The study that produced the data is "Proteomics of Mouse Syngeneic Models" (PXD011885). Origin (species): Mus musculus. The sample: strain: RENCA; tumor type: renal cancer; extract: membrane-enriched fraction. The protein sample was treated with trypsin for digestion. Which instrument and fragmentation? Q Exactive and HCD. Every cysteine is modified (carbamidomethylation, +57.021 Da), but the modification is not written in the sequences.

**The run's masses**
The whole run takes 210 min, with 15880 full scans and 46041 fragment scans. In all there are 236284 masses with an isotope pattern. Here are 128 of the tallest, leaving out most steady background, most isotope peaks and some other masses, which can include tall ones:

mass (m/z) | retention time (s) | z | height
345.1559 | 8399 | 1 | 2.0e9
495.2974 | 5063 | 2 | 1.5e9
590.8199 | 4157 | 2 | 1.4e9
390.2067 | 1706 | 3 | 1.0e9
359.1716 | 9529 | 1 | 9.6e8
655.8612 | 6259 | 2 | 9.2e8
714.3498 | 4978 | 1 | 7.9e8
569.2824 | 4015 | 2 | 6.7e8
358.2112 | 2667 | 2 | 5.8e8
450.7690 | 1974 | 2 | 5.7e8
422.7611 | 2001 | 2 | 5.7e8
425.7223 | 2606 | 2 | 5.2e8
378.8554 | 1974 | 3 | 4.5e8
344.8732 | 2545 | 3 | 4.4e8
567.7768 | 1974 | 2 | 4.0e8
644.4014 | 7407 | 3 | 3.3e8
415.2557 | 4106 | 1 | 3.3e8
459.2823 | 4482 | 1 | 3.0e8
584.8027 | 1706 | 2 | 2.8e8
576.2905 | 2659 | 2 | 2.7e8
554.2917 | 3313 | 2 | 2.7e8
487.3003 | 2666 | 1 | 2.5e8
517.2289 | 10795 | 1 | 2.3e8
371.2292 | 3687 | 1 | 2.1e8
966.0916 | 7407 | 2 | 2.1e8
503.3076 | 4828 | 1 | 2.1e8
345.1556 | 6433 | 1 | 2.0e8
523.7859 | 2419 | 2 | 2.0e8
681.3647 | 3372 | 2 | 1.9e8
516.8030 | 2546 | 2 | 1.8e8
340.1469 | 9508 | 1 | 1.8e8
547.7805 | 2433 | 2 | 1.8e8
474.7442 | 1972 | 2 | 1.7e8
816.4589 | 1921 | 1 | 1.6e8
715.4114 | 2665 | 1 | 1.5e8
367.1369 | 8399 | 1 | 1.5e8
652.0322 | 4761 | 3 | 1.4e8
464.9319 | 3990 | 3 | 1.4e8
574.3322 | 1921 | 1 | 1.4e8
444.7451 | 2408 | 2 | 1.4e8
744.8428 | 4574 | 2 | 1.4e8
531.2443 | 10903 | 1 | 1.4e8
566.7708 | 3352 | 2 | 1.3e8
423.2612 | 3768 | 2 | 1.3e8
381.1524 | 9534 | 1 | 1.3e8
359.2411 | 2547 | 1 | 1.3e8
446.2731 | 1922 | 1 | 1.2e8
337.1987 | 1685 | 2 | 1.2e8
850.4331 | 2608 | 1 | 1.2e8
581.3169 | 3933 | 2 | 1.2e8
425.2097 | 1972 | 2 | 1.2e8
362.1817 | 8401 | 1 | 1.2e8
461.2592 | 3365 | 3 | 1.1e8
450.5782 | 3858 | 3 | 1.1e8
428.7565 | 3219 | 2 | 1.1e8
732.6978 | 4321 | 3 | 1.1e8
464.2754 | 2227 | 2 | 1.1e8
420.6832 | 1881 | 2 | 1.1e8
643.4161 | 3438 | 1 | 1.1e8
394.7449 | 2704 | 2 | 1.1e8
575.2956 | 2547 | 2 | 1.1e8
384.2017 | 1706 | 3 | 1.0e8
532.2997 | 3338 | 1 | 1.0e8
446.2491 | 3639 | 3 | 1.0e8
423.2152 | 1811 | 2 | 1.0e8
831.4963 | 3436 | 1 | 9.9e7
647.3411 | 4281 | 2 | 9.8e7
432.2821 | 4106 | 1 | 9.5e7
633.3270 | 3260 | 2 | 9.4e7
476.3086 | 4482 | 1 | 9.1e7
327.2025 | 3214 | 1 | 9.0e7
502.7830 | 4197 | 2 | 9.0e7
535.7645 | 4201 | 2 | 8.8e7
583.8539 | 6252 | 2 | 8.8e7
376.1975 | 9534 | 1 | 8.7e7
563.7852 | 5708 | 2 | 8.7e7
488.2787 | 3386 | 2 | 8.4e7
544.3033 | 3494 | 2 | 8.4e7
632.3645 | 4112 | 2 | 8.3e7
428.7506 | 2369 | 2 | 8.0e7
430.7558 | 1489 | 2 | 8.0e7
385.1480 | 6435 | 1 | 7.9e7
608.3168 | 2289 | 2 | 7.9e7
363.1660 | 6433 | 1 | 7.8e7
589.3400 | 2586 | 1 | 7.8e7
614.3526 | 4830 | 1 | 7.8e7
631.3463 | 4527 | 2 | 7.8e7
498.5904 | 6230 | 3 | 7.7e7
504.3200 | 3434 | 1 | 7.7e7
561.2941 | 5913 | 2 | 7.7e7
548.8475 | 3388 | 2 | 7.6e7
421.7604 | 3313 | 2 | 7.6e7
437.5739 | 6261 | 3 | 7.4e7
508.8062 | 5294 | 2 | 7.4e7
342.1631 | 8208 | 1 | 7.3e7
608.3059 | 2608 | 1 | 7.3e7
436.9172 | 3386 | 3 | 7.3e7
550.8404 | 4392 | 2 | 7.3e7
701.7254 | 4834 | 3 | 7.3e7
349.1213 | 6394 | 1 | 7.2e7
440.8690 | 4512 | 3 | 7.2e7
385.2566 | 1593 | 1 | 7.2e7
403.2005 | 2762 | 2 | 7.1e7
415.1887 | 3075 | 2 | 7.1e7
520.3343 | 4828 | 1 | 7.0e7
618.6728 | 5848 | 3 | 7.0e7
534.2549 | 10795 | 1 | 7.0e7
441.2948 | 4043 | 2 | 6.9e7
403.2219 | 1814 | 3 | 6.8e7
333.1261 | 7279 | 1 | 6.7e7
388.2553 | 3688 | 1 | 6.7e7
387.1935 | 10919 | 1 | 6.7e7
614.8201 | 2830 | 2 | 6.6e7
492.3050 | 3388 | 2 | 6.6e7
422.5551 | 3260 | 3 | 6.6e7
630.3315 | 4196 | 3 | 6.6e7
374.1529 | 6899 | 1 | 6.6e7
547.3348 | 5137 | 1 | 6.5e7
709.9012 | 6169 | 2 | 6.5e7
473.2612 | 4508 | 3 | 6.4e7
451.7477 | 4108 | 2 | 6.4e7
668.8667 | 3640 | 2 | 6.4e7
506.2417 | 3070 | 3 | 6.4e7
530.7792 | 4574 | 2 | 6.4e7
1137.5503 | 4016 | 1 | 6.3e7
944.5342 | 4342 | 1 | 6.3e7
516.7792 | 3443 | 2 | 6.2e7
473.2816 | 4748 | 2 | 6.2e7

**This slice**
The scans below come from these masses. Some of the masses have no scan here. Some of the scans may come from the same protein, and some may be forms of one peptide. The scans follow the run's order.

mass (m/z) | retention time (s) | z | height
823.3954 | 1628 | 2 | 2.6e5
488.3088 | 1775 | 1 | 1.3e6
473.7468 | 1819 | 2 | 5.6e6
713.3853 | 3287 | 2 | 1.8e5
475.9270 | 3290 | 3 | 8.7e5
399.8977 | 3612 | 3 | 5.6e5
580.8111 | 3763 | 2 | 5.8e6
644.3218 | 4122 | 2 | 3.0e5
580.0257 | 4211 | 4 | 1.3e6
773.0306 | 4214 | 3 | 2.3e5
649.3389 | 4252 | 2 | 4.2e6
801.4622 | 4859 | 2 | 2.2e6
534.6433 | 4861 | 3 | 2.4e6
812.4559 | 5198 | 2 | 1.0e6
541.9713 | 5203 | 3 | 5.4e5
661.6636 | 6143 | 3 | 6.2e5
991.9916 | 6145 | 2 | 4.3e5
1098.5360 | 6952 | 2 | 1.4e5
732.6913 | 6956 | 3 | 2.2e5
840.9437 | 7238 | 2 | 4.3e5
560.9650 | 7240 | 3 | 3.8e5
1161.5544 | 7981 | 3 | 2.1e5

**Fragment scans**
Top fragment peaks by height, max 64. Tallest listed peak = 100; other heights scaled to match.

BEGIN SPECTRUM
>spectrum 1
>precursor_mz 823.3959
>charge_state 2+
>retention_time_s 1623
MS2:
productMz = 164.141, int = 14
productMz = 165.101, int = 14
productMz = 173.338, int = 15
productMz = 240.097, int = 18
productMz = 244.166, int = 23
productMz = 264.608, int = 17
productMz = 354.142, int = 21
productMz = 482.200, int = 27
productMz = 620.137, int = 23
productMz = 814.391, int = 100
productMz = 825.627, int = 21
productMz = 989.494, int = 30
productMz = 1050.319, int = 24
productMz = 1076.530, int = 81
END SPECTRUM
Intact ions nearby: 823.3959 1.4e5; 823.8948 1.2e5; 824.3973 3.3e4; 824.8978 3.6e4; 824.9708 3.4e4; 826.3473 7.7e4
Matched peaks:
* 244.17 = y2
* 989.49 = y10
* 1076.53 = y11
* 240.10 = b2-NH3
* 354.14 = b3-NH3
* 482.20 = b4-NH3
* 814.39 = parent-H2O²⁺
Match: QQNQASGSQTATAEPK
Estimated confidence: 60%
Also possible: anything else (confidence 40%)
From: a variant or close relative of ATP-binding cassette sub-family C member 3 (Abcc3, B2RX12), if the peptide is right

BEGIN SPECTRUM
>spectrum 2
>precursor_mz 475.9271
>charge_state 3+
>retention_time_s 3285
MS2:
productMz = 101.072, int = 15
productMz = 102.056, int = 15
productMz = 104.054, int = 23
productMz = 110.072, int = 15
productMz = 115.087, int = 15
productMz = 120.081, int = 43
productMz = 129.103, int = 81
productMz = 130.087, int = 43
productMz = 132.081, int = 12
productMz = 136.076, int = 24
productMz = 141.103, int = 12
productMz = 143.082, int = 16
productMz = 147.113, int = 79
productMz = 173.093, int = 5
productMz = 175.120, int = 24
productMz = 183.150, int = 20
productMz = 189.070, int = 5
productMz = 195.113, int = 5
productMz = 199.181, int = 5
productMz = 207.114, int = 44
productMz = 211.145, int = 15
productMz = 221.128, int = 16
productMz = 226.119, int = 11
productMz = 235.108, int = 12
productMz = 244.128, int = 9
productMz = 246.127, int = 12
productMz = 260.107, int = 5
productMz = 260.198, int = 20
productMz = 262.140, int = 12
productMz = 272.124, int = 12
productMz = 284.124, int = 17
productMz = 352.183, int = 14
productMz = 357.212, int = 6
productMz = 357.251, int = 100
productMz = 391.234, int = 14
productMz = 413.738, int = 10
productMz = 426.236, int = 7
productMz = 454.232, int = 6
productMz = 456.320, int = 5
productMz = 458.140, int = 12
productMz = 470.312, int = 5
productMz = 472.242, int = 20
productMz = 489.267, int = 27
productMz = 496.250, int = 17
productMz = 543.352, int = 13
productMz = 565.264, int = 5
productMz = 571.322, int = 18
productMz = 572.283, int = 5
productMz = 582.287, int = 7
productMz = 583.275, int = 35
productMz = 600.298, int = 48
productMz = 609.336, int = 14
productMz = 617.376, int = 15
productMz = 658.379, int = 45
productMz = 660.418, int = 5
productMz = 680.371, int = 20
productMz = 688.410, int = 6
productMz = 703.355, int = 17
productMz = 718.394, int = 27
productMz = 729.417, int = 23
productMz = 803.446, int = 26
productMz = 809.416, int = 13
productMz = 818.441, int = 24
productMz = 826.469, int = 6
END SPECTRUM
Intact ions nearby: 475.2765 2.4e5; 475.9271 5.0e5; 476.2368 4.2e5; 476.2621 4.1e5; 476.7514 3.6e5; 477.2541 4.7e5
Matched peaks:
* 147.11 = y1
* 260.20 = y2
* 357.25 = y3
* 456.32 = y4
* 543.35 = y5
* 658.38 = y6
* 729.42 = y7
* 826.47 = y8
* 413.74 = y8²⁺
* 244.13 = b2
* 357.21 = b3
* 472.24 = b4
* 600.30 = b5
* 129.10 = y1-H2O
* 130.09 = y1-NH3
* 226.12 = b2-H2O
* 454.23 = b4-H2O
* 582.29 = b5-H2O
* 583.28 = b5-NH3
* 284.12 = PAD internal
* 101.07 = immonium Q
Match: KDLDQPADSVPLK
Estimated confidence: 99%
From: Cadherin-16 (Cdh16, O88338)

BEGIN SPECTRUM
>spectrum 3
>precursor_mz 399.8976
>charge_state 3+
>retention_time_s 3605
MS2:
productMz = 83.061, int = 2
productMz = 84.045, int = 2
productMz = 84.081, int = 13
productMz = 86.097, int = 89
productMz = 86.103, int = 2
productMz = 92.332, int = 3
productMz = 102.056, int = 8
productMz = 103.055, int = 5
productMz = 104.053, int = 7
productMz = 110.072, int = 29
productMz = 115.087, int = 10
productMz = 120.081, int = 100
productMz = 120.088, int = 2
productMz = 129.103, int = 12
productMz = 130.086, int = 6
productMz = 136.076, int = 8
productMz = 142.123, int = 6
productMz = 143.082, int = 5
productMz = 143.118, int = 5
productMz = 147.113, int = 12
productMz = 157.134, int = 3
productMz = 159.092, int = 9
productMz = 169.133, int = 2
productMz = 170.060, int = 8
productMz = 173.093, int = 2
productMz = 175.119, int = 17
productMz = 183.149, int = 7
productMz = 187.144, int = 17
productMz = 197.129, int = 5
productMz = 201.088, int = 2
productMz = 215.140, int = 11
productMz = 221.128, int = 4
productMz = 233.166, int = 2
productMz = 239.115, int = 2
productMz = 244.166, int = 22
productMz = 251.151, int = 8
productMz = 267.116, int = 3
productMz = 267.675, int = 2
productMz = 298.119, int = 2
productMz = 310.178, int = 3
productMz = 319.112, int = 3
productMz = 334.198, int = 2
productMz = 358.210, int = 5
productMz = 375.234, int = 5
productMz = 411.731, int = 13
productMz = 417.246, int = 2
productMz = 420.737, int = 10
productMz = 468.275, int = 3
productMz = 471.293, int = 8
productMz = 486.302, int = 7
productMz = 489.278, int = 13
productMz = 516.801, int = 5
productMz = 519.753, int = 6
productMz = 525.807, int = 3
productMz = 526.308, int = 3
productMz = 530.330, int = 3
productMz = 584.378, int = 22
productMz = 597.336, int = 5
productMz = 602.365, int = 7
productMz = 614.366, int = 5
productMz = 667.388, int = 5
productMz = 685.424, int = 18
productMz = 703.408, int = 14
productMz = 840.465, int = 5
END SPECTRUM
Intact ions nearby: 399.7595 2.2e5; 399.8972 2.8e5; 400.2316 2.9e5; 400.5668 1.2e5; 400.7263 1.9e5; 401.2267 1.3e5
Matched peaks:
* 175.12 = y1
* 375.23 = y3
* 489.28 = y4
* 602.37 = y5
* 703.41 = y6
* 840.47 = y7
* 420.74 = y7²⁺
* 525.81 = y9²⁺
* 358.21 = b3
* 411.73 = y7-H2O²⁺
* 468.28 = y8-H2O²⁺
* 516.80 = y9-H2O²⁺
* 187.14 = TI-CO internal
* 197.13 = TI-H2O internal
* 215.14 = TI internal
* 239.12 = HT internal
* 251.15 = LH internal
* 86.10 = immonium L/I
* 110.07 = immonium H
* 120.08 = immonium F
* 526.31 = y9²⁺ isotope
Match: FPLHTINTVR
Estimated confidence: 99%
From: Mitochondrial Rho GTPase 2 (Rhot2, Q8JZN7)

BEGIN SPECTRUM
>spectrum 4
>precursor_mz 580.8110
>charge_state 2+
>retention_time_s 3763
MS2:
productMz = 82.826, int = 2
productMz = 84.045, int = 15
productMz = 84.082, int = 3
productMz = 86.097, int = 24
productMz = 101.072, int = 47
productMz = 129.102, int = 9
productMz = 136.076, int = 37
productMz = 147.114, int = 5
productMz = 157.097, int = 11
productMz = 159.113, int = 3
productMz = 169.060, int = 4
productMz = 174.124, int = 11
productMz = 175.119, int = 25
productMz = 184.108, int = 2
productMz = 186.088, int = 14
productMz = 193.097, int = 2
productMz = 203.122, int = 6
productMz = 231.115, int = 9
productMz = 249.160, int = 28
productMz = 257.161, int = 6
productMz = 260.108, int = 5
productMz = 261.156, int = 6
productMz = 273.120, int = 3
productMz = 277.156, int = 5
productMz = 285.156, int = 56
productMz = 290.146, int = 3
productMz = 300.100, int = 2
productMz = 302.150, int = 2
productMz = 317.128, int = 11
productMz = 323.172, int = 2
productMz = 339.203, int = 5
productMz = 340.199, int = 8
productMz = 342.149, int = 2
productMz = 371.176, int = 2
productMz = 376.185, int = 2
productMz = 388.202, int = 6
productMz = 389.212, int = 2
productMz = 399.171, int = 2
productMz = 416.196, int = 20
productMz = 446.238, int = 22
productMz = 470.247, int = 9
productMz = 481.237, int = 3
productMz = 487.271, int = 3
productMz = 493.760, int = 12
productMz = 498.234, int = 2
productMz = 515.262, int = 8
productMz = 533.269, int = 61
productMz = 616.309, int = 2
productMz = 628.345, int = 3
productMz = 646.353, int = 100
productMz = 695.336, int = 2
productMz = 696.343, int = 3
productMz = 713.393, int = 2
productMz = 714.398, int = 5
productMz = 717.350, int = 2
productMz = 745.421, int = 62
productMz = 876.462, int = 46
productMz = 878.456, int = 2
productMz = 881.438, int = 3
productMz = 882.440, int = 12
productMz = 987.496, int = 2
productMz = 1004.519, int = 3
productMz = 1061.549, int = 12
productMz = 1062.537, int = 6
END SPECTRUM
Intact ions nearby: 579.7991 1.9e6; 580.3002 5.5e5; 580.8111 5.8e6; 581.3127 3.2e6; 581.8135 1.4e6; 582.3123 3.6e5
Matched peaks:
* 175.12 = y1
* 290.15 = y2
* 389.21 = y3
* 446.24 = y4
* 533.27 = y5
* 646.35 = y6
* 745.42 = y7
* 876.46 = y8
* 1004.52 = y9
* 1061.55 = y10
* 157.10 = b2
* 285.16 = b3
* 416.20 = b4
* 515.26 = b5
* 628.35 = b6
* 273.12 = y2-NH3
* 987.50 = y9-NH3
* 493.76 = y9-H2O²⁺
* 399.17 = b4-NH3
* 498.23 = b5-NH3
* 129.10 = a2
* 257.16 = a3
* 388.20 = a4
* 487.27 = a5
* 186.09 = GQ internal
* 203.12 = MV-CO internal
* 231.12 = MV internal
* 260.11 = QM internal
* 317.13 = GQM internal
* 84.05 = immonium Q-NH3
* 86.10 = immonium L/I
* 101.07 = immonium Q
Match: VGQMVISGVDR
Estimated confidence: 99%
From: Perilipin-3 (Plin3, Q9DBG5)

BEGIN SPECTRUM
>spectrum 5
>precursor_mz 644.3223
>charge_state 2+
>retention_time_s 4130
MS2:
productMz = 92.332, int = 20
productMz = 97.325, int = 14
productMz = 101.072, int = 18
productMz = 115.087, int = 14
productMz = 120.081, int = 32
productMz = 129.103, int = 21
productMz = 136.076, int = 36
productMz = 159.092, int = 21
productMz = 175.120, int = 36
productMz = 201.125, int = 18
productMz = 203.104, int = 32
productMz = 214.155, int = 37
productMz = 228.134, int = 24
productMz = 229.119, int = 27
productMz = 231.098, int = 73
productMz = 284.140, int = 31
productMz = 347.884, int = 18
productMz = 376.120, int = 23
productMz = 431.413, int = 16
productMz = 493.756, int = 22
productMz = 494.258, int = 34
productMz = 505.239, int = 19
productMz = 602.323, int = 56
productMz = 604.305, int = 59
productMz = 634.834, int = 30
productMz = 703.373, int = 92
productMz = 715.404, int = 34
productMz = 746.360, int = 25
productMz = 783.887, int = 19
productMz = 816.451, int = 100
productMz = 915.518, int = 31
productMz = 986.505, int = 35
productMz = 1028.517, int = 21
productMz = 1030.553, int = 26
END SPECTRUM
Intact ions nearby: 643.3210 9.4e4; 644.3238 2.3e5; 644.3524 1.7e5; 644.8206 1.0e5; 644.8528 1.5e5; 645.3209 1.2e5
Matched peaks:
* 175.12 = y1
* 505.24 = y4
* 604.31 = y5
* 703.37 = y6
* 986.51 = y8
* 493.76 = y8²⁺
* 231.10 = b2
* 203.10 = a2
* 159.09 = immonium W
Match: TEAPWVVESNR
Estimated confidence: 99%
From: ATP-binding cassette sub-family C member 3 (Abcc3, B2RX12)

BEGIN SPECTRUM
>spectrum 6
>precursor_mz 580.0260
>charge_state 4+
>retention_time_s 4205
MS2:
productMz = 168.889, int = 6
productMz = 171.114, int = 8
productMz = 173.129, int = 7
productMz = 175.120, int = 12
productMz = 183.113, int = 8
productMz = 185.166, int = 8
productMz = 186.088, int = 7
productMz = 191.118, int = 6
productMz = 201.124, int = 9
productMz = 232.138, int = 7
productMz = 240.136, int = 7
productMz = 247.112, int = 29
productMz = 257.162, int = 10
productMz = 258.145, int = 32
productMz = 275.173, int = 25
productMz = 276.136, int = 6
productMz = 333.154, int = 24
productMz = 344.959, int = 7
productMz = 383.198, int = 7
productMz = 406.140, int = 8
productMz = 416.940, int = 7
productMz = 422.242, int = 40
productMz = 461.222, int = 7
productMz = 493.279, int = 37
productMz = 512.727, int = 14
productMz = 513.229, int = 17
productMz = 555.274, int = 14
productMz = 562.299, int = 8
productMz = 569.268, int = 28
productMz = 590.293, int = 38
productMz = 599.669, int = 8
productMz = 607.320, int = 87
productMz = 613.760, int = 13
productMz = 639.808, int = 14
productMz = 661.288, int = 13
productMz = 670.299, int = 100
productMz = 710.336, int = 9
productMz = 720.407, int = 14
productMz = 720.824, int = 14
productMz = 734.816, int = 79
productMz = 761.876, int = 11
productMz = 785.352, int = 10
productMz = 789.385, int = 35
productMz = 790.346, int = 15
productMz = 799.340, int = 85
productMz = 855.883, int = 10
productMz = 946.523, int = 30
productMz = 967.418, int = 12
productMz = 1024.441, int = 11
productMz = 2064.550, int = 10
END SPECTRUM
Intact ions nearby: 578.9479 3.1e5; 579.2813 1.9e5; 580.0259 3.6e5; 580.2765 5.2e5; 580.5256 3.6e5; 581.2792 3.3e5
Matched peaks:
* 275.17 = y2
* 422.24 = y3
* 493.28 = y4
* 607.32 = y5
* 720.41 = y6
* 201.12 = b2
* 967.42 = b8
* 1024.44 = b9
* 512.73 = b9²⁺
* 569.27 = b10²⁺
* 670.30 = b12²⁺
* 734.82 = b13²⁺
* 799.34 = b14²⁺
* 855.88 = b15²⁺
* 257.16 = y2-H2O
* 258.15 = y2-NH3
* 590.29 = y5-NH3
* 183.11 = b2-H2O
* 661.29 = b12-H2O²⁺
* 790.35 = b14-H2O²⁺
* 173.13 = a2
* 171.11 = GL internal
* 186.09 = NA internal
* 276.14 = FQ internal
* 333.15 = NAF internal
* 513.23 = b9²⁺ isotope
Match: LSDQDRDHGLSDEELNAFQK
Estimated confidence: 99%
From: Mitochondrial Rho GTPase 2 (Rhot2, Q8JZN7)

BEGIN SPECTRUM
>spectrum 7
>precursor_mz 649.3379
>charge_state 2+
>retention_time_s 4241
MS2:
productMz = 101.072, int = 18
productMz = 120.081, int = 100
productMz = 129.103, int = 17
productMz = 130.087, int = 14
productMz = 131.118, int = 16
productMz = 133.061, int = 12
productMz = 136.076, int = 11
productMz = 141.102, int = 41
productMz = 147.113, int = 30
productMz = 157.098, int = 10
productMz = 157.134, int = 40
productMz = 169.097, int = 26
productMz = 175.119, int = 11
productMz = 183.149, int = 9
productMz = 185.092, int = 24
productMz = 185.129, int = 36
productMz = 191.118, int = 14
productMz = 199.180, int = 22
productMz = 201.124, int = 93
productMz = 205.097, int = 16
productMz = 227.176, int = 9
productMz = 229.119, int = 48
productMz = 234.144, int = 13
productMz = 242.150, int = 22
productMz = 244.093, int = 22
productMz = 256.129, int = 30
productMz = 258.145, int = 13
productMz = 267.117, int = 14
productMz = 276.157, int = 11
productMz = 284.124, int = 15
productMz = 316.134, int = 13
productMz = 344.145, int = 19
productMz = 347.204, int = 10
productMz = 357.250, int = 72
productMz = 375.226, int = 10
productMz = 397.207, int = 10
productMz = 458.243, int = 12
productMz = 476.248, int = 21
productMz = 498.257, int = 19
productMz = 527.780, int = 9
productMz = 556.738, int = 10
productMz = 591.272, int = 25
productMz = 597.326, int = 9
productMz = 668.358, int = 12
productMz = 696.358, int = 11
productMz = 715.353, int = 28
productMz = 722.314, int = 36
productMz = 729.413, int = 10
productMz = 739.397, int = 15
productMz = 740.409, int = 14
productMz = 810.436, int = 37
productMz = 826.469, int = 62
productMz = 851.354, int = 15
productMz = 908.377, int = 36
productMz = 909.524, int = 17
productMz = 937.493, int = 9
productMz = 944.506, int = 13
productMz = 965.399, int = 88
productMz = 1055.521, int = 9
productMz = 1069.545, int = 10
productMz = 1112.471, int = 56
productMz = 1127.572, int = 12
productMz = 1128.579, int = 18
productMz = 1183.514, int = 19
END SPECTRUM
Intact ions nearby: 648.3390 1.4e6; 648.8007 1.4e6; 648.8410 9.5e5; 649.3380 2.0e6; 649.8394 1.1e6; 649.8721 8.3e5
Relative to scan 2, the neutral mass is about 128.10 Da lighter. Shared peaks include that scan's y1, y3, y7 and y8. Moved by the same mass: scan 2's b3 to 229.12 (b2 here), b4 to 344.15 (b3 here).
Matched peaks:
* 147.11 = y1
* 357.25 = y3
* 729.41 = y7
* 826.47 = y8
* 1069.55 = y10
* 229.12 = b2
* 344.15 = b3
* 129.10 = y1-H2O
* 130.09 = y1-NH3
* 937.49 = y9-NH3
* 201.12 = a2
* 284.12 = PAD internal
* 101.07 = immonium Q
Match: DLDQPADSVPLK
Estimated confidence: 99%
From: Cadherin-16 (Cdh16, O88338)
Probably co-isolated: IAFGGEMDEATR/2 at m/z 648.80, with y1 175.12, b2 185.13, y3 347.20, y4 476.25, y5 591.27, y6 722.31, y7 851.35, y8 908.38, y9 965.40, y10 1112.47

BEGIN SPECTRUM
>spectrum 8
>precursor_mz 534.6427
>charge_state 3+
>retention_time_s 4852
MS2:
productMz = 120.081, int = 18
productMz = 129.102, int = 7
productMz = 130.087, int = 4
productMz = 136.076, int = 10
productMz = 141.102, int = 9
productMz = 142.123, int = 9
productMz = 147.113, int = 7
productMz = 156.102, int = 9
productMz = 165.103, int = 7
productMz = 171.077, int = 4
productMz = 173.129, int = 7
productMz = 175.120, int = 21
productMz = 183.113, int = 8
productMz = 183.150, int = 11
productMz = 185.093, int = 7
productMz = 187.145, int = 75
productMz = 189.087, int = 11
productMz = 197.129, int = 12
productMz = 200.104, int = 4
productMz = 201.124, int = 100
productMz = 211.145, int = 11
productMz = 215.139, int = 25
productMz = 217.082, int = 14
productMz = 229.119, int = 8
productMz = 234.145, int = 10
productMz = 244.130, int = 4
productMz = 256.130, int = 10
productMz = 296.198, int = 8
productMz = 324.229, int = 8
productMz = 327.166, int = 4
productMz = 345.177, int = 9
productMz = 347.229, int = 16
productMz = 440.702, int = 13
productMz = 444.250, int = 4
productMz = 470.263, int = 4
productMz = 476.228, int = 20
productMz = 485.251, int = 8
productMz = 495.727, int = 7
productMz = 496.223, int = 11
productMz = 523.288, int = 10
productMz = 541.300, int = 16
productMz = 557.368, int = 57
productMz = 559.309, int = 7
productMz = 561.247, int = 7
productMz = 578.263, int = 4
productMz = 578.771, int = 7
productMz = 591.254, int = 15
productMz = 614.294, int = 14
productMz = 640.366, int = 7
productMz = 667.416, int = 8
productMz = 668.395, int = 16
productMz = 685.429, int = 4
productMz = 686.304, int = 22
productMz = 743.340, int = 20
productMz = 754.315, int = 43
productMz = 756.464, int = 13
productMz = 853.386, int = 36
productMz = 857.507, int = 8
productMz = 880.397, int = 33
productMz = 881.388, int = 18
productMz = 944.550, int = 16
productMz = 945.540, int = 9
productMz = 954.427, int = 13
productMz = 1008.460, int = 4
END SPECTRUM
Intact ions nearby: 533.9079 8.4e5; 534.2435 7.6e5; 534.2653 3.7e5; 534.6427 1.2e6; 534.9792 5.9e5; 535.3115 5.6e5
Matched peaks:
* 147.11 = y1
* 234.15 = y2
* 347.23 = y3
* 557.37 = y5
* 685.43 = y6
* 756.46 = y7
* 857.51 = y8
* 944.55 = y9
* 215.14 = b2
* 559.31 = b6
* 129.10 = y1-H2O
* 130.09 = y1-NH3
* 667.42 = y6-H2O
* 668.40 = y6-NH3
* 197.13 = b2-H2O
* 470.26 = b5-H2O
* 541.30 = b6-H2O
* 640.37 = b7-H2O
* 187.15 = a2
* 244.13 = TAA internal
* 324.23 = PIL internal
* 345.18 = TTAA internal
Match: TLTTAAVSTAQPILSK
Estimated confidence: 99%
From: Perilipin-3 (Plin3, Q9DBG5)

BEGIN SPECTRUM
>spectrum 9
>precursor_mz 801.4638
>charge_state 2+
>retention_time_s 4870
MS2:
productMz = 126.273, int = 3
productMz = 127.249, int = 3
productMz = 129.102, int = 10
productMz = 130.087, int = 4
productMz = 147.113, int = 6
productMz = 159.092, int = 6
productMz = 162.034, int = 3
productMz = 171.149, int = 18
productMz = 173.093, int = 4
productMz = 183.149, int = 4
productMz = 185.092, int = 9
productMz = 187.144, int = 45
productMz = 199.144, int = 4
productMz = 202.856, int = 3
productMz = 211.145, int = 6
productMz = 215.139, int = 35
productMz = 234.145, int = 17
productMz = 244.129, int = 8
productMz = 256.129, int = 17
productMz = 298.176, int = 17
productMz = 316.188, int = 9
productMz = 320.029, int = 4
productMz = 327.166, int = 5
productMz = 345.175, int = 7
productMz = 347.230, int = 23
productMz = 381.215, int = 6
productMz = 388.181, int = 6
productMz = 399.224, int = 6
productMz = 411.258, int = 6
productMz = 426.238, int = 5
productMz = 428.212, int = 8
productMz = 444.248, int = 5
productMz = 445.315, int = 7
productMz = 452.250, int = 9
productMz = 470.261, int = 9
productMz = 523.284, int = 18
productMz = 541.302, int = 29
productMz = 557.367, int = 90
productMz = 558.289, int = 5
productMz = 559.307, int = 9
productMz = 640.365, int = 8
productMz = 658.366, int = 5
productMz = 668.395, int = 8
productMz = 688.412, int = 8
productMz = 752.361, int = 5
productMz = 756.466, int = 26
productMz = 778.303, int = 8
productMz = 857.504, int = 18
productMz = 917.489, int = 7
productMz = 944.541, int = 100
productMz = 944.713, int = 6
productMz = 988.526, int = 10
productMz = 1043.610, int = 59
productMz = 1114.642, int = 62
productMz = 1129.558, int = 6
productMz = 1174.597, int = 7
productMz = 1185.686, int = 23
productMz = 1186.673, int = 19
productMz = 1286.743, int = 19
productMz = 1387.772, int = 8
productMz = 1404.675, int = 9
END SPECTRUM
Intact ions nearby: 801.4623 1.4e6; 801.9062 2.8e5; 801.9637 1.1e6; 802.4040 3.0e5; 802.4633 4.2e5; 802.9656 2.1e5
Same neutral mass as scan 8, in a different charge state and at about the same time. Shared peaks include that scan's b6, y1, y2, y3, y5, y7, y8 and y9.
Matched peaks:
* 147.11 = y1
* 234.15 = y2
* 347.23 = y3
* 557.37 = y5
* 756.47 = y7
* 857.50 = y8
* 944.54 = y9
* 1043.61 = y10
* 1114.64 = y11
* 1185.69 = y12
* 1286.74 = y13
* 1387.77 = y14
* 215.14 = b2
* 316.19 = b3
* 559.31 = b6
* 658.37 = b7
* 917.49 = b10
* 129.10 = y1-H2O
* 130.09 = y1-NH3
* 668.40 = y6-NH3
* 298.18 = b3-H2O
* 399.22 = b4-H2O
* 470.26 = b5-H2O
* 541.30 = b6-H2O
* 640.37 = b7-H2O
* 187.14 = a2
* 173.09 = TA internal
* 183.15 = PI-CO internal
* 211.15 = PI internal
* 244.13 = TAA internal
* 345.18 = TTAA internal
* 388.18 = STAQ internal
* 411.26 = PILS internal
Match: TLTTAAVSTAQPILSK
Estimated confidence: 99%
From: Perilipin-3 (Plin3, Q9DBG5)
Probably co-isolated: VVDDWANDGWGLKK/2 at m/z 801.90, with b2 199.14, y4 445.32, y6 688.41, y9 988.53, y10 1174.60

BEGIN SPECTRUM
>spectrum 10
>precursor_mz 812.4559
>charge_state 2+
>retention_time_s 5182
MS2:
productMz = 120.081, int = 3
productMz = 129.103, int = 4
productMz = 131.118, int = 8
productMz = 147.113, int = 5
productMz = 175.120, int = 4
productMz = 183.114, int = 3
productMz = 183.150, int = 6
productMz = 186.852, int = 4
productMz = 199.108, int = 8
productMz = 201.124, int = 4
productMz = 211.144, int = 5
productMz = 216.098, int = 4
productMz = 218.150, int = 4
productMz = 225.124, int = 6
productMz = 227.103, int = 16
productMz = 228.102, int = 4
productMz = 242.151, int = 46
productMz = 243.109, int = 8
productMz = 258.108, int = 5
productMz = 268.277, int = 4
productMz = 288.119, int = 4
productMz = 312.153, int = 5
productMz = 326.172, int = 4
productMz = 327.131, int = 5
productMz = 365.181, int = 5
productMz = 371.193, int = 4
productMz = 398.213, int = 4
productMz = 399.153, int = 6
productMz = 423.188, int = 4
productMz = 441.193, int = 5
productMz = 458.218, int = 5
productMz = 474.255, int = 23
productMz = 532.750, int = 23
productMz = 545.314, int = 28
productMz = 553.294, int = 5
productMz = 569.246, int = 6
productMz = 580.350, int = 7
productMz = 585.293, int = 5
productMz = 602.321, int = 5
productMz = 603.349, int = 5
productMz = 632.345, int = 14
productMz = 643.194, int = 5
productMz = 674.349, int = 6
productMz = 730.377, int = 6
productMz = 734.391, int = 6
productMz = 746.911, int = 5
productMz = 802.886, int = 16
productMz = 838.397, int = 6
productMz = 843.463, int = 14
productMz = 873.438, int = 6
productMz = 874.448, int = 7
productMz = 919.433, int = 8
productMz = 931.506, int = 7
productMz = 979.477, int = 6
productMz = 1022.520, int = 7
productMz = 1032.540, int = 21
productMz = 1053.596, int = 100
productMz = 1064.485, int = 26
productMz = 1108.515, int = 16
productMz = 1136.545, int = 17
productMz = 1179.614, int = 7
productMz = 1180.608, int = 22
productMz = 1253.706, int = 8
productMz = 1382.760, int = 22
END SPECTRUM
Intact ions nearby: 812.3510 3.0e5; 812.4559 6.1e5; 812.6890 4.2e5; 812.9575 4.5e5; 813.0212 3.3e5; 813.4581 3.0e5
Matched peaks:
* 147.11 = y1
* 474.26 = y4
* 602.32 = y5
* 730.38 = y6
* 843.46 = y7
* 1053.60 = y9
* 1253.71 = y11
* 1382.76 = y12
* 242.15 = b2
* 371.19 = b3
* 458.22 = b4
* 129.10 = y1-H2O
* 585.29 = y5-NH3
* 746.91 = y13-H2O²⁺
* 225.12 = b2-NH3
* 441.19 = b4-NH3
* 553.29 = b5-H2O
* 580.35 = PILQQ internal
Match: LQESLPILQQPTEK
Estimated confidence: 99%
From: Perilipin-3 (Plin3, Q9DBG5)

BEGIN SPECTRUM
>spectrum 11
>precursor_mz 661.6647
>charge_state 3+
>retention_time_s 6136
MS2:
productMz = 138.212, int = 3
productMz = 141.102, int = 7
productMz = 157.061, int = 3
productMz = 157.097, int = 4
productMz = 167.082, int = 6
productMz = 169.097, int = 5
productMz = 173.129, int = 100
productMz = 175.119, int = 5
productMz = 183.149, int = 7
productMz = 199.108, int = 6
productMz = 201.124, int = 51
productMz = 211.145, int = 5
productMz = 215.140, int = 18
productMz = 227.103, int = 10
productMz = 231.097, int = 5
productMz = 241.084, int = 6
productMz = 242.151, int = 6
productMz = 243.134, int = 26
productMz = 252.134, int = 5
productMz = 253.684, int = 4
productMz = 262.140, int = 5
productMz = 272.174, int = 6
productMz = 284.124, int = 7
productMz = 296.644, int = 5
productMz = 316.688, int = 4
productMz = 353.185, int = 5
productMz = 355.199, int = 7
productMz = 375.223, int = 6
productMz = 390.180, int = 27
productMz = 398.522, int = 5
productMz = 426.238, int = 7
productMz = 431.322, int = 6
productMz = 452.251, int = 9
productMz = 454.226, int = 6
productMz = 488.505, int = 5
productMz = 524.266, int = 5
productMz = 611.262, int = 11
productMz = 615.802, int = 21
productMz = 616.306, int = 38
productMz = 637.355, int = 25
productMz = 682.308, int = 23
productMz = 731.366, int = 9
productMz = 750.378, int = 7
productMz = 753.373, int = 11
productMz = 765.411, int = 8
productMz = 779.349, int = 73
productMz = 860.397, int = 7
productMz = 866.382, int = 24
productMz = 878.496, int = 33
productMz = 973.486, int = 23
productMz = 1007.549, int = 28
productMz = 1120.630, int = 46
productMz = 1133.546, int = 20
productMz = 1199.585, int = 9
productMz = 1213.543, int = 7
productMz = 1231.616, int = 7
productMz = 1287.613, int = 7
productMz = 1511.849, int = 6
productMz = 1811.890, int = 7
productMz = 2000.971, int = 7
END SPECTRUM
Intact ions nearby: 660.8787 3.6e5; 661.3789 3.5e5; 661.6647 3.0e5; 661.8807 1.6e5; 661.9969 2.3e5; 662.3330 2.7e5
Matched peaks:
* 175.12 = y1
* 611.26 = y4
* 682.31 = y5
* 779.35 = y6
* 390.18 = y6²⁺
* 866.38 = y7
* 1133.55 = y10
* 615.80 = y11²⁺
* 753.37 = b8
* 252.13 = PPG internal
* 284.12 = PEG internal
* 355.20 = PGLS internal
* 452.25 = PPGLS internal
Match: ADLPEGVAPPGLSPAEFCR
Estimated confidence: 90%
From: Mitochondrial Rho GTPase 2 (Rhot2, Q8JZN7)

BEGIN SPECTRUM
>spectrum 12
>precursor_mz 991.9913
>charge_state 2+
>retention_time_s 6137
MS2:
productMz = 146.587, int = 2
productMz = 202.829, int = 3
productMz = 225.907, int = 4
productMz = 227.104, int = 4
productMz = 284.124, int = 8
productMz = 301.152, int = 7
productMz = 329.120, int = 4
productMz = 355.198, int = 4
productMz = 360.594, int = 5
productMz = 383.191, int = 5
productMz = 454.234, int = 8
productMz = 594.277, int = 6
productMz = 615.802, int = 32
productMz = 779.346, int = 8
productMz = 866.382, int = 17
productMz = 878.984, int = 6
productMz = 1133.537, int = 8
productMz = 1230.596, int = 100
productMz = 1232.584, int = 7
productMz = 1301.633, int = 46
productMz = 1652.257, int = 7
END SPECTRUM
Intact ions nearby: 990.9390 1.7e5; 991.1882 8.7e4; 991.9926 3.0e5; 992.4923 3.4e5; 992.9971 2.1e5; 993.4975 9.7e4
The same neutral mass as scan 11, at another charge and at about the same time. Shared peaks include scan 11's y6, y7, y10 and y11²⁺.
Matched peaks:
* 779.35 = y6
* 866.38 = y7
* 1133.54 = y10
* 1230.60 = y11
* 615.80 = y11²⁺
* 1301.63 = y12
* 227.10 = PE internal
* 284.12 = PEG internal
* 355.20 = PGLS internal
* 383.19 = PEGV internal
Match: ADLPEGVAPPGLSPAEFCR
Estimated confidence: 90%
From: Mitochondrial Rho GTPase 2 (Rhot2, Q8JZN7)

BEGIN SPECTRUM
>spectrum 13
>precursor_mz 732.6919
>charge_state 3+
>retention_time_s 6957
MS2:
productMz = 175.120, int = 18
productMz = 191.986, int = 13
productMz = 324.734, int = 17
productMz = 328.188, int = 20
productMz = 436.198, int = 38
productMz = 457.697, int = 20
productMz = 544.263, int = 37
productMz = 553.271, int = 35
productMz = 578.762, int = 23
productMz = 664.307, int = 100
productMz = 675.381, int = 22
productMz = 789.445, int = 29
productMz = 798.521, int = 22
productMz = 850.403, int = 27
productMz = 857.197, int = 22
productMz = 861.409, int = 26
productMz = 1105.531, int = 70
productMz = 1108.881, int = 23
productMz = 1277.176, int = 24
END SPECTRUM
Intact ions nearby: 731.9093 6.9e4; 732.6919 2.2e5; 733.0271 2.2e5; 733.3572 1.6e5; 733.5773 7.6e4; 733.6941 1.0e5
Matched peaks:
* 175.12 = y1
* 436.20 = y3
* 664.31 = y5
* 850.40 = y7
* 1105.53 = y10
* 553.27 = y10²⁺
* 544.26 = y10-H2O²⁺
* 328.19 = VLD internal
Match: EASFSELVLDPGTSVIDTCR
Estimated confidence: 90%
From: Tyrosine--tRNA ligase, mitochondrial (Yars2, Q8BYL4)

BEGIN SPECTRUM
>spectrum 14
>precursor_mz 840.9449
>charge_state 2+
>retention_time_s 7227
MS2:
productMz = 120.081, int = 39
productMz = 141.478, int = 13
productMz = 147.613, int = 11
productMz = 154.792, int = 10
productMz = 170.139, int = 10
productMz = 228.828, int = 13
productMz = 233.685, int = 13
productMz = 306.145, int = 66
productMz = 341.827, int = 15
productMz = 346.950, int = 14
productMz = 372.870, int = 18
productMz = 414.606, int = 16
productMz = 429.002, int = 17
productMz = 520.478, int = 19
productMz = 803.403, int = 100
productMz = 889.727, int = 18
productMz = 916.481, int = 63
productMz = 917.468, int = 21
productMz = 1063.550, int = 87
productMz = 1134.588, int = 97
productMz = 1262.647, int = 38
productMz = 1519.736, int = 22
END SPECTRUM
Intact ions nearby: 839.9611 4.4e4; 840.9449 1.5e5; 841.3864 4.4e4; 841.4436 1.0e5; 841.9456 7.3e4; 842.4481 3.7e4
Matched peaks:
* 803.40 = y8
* 916.48 = y9
* 1063.55 = y10
* 1134.59 = y11
* 1262.65 = y12
* 306.15 = b3
* 120.08 = immonium F
Match: SAFLQAFLGNSLGEAR
Estimated confidence: 90%
From: Mitochondrial Rho GTPase 2 (Rhot2, Q8JZN7)

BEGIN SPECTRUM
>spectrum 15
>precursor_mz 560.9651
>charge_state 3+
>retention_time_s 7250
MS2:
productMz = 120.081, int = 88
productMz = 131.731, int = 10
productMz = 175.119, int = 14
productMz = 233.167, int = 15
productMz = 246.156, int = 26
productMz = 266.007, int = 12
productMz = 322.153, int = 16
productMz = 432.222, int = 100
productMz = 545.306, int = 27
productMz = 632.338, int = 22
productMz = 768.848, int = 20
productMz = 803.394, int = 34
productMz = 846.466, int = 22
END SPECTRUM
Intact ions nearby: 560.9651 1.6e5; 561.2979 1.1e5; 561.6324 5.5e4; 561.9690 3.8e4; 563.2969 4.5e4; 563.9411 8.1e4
Matched peaks:
* 175.12 = y1
* 246.16 = y2
* 432.22 = y4
* 545.31 = y5
* 632.34 = y6
* 803.39 = y8
* 120.08 = immonium F
Match: SAFLQAFLGNSLGEAR
Estimated confidence: 90%
From: Mitochondrial Rho GTPase 2 (Rhot2, Q8JZN7)

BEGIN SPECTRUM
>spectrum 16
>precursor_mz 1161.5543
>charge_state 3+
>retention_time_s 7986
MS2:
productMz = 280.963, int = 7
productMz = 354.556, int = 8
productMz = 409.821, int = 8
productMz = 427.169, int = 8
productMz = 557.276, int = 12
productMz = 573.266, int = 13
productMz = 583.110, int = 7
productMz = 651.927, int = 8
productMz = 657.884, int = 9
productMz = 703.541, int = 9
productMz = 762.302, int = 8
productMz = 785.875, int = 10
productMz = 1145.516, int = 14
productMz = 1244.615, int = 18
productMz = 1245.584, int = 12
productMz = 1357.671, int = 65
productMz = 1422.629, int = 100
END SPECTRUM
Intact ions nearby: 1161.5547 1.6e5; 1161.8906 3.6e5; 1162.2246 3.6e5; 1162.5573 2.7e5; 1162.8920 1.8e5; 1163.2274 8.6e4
Matched peaks:
* 1422.63 = y12
* 1145.52 = b11
* 573.27 = b11²⁺
* 1244.62 = b12
* 1357.67 = b13
* 557.28 = PIMSQ internal
Match: SDLRPGSTMEAVLPIMSQFPEIETCVECSAK
Estimated confidence: 60%
Also possible: anything else (confidence 40%)
From: Mitochondrial Rho GTPase 2 (Rhot2, Q8JZN7), if the peptide is right

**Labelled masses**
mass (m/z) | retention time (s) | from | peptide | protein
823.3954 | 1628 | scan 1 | QQNQASGSQTATAEPK (uncertain) | a variant or close relative of Abcc3, if the peptide is right
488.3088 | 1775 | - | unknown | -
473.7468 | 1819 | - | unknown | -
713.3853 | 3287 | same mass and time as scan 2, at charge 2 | KDLDQPADSVPLK | Cdh16
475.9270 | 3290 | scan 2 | KDLDQPADSVPLK | Cdh16
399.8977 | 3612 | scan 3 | FPLHTINTVR | Rhot2
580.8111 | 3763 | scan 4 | VGQMVISGVDR | Plin3
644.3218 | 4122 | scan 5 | TEAPWVVESNR | Abcc3
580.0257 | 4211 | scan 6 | LSDQDRDHGLSDEELNAFQK | Rhot2
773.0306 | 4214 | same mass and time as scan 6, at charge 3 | LSDQDRDHGLSDEELNAFQK | Rhot2
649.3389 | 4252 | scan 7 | DLDQPADSVPLK | Cdh16
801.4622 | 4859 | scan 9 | TLTTAAVSTAQPILSK | Plin3
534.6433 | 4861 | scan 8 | TLTTAAVSTAQPILSK | Plin3
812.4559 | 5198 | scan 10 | LQESLPILQQPTEK | Plin3
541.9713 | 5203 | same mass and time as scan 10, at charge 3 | LQESLPILQQPTEK | Plin3
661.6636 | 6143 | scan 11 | ADLPEGVAPPGLSPAEFCR | Rhot2
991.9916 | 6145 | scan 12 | ADLPEGVAPPGLSPAEFCR | Rhot2
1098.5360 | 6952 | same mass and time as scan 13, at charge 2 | EASFSELVLDPGTSVIDTCR | Yars2
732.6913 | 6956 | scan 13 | EASFSELVLDPGTSVIDTCR | Yars2
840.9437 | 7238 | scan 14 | SAFLQAFLGNSLGEAR | Rhot2
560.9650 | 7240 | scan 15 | SAFLQAFLGNSLGEAR | Rhot2
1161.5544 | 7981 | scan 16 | SDLRPGSTMEAVLPIMSQFPEIETCVECSAK (uncertain) | Rhot2, if the peptide is right

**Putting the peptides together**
- Scans 2 and 7: 2 peptides of Cadherin-16 (Cdh16, O88338). These scans cover residues 815-827 of its 830 residues.
- Scans 3, 6, 11, 12, 14 and 15: 4 peptides of Mitochondrial Rho GTPase 2 (Rhot2, Q8JZN7). These scans cover residues 195-214, 431-446, 452-461 and 528-546 of its 620 residues. Scan 16 may belong here too.
- Scans 4, 8, 9 and 10: 3 peptides of Perilipin-3 (Plin3, Q9DBG5). These scans cover residues 69-84, 103-116 and 185-195 of its 437 residues.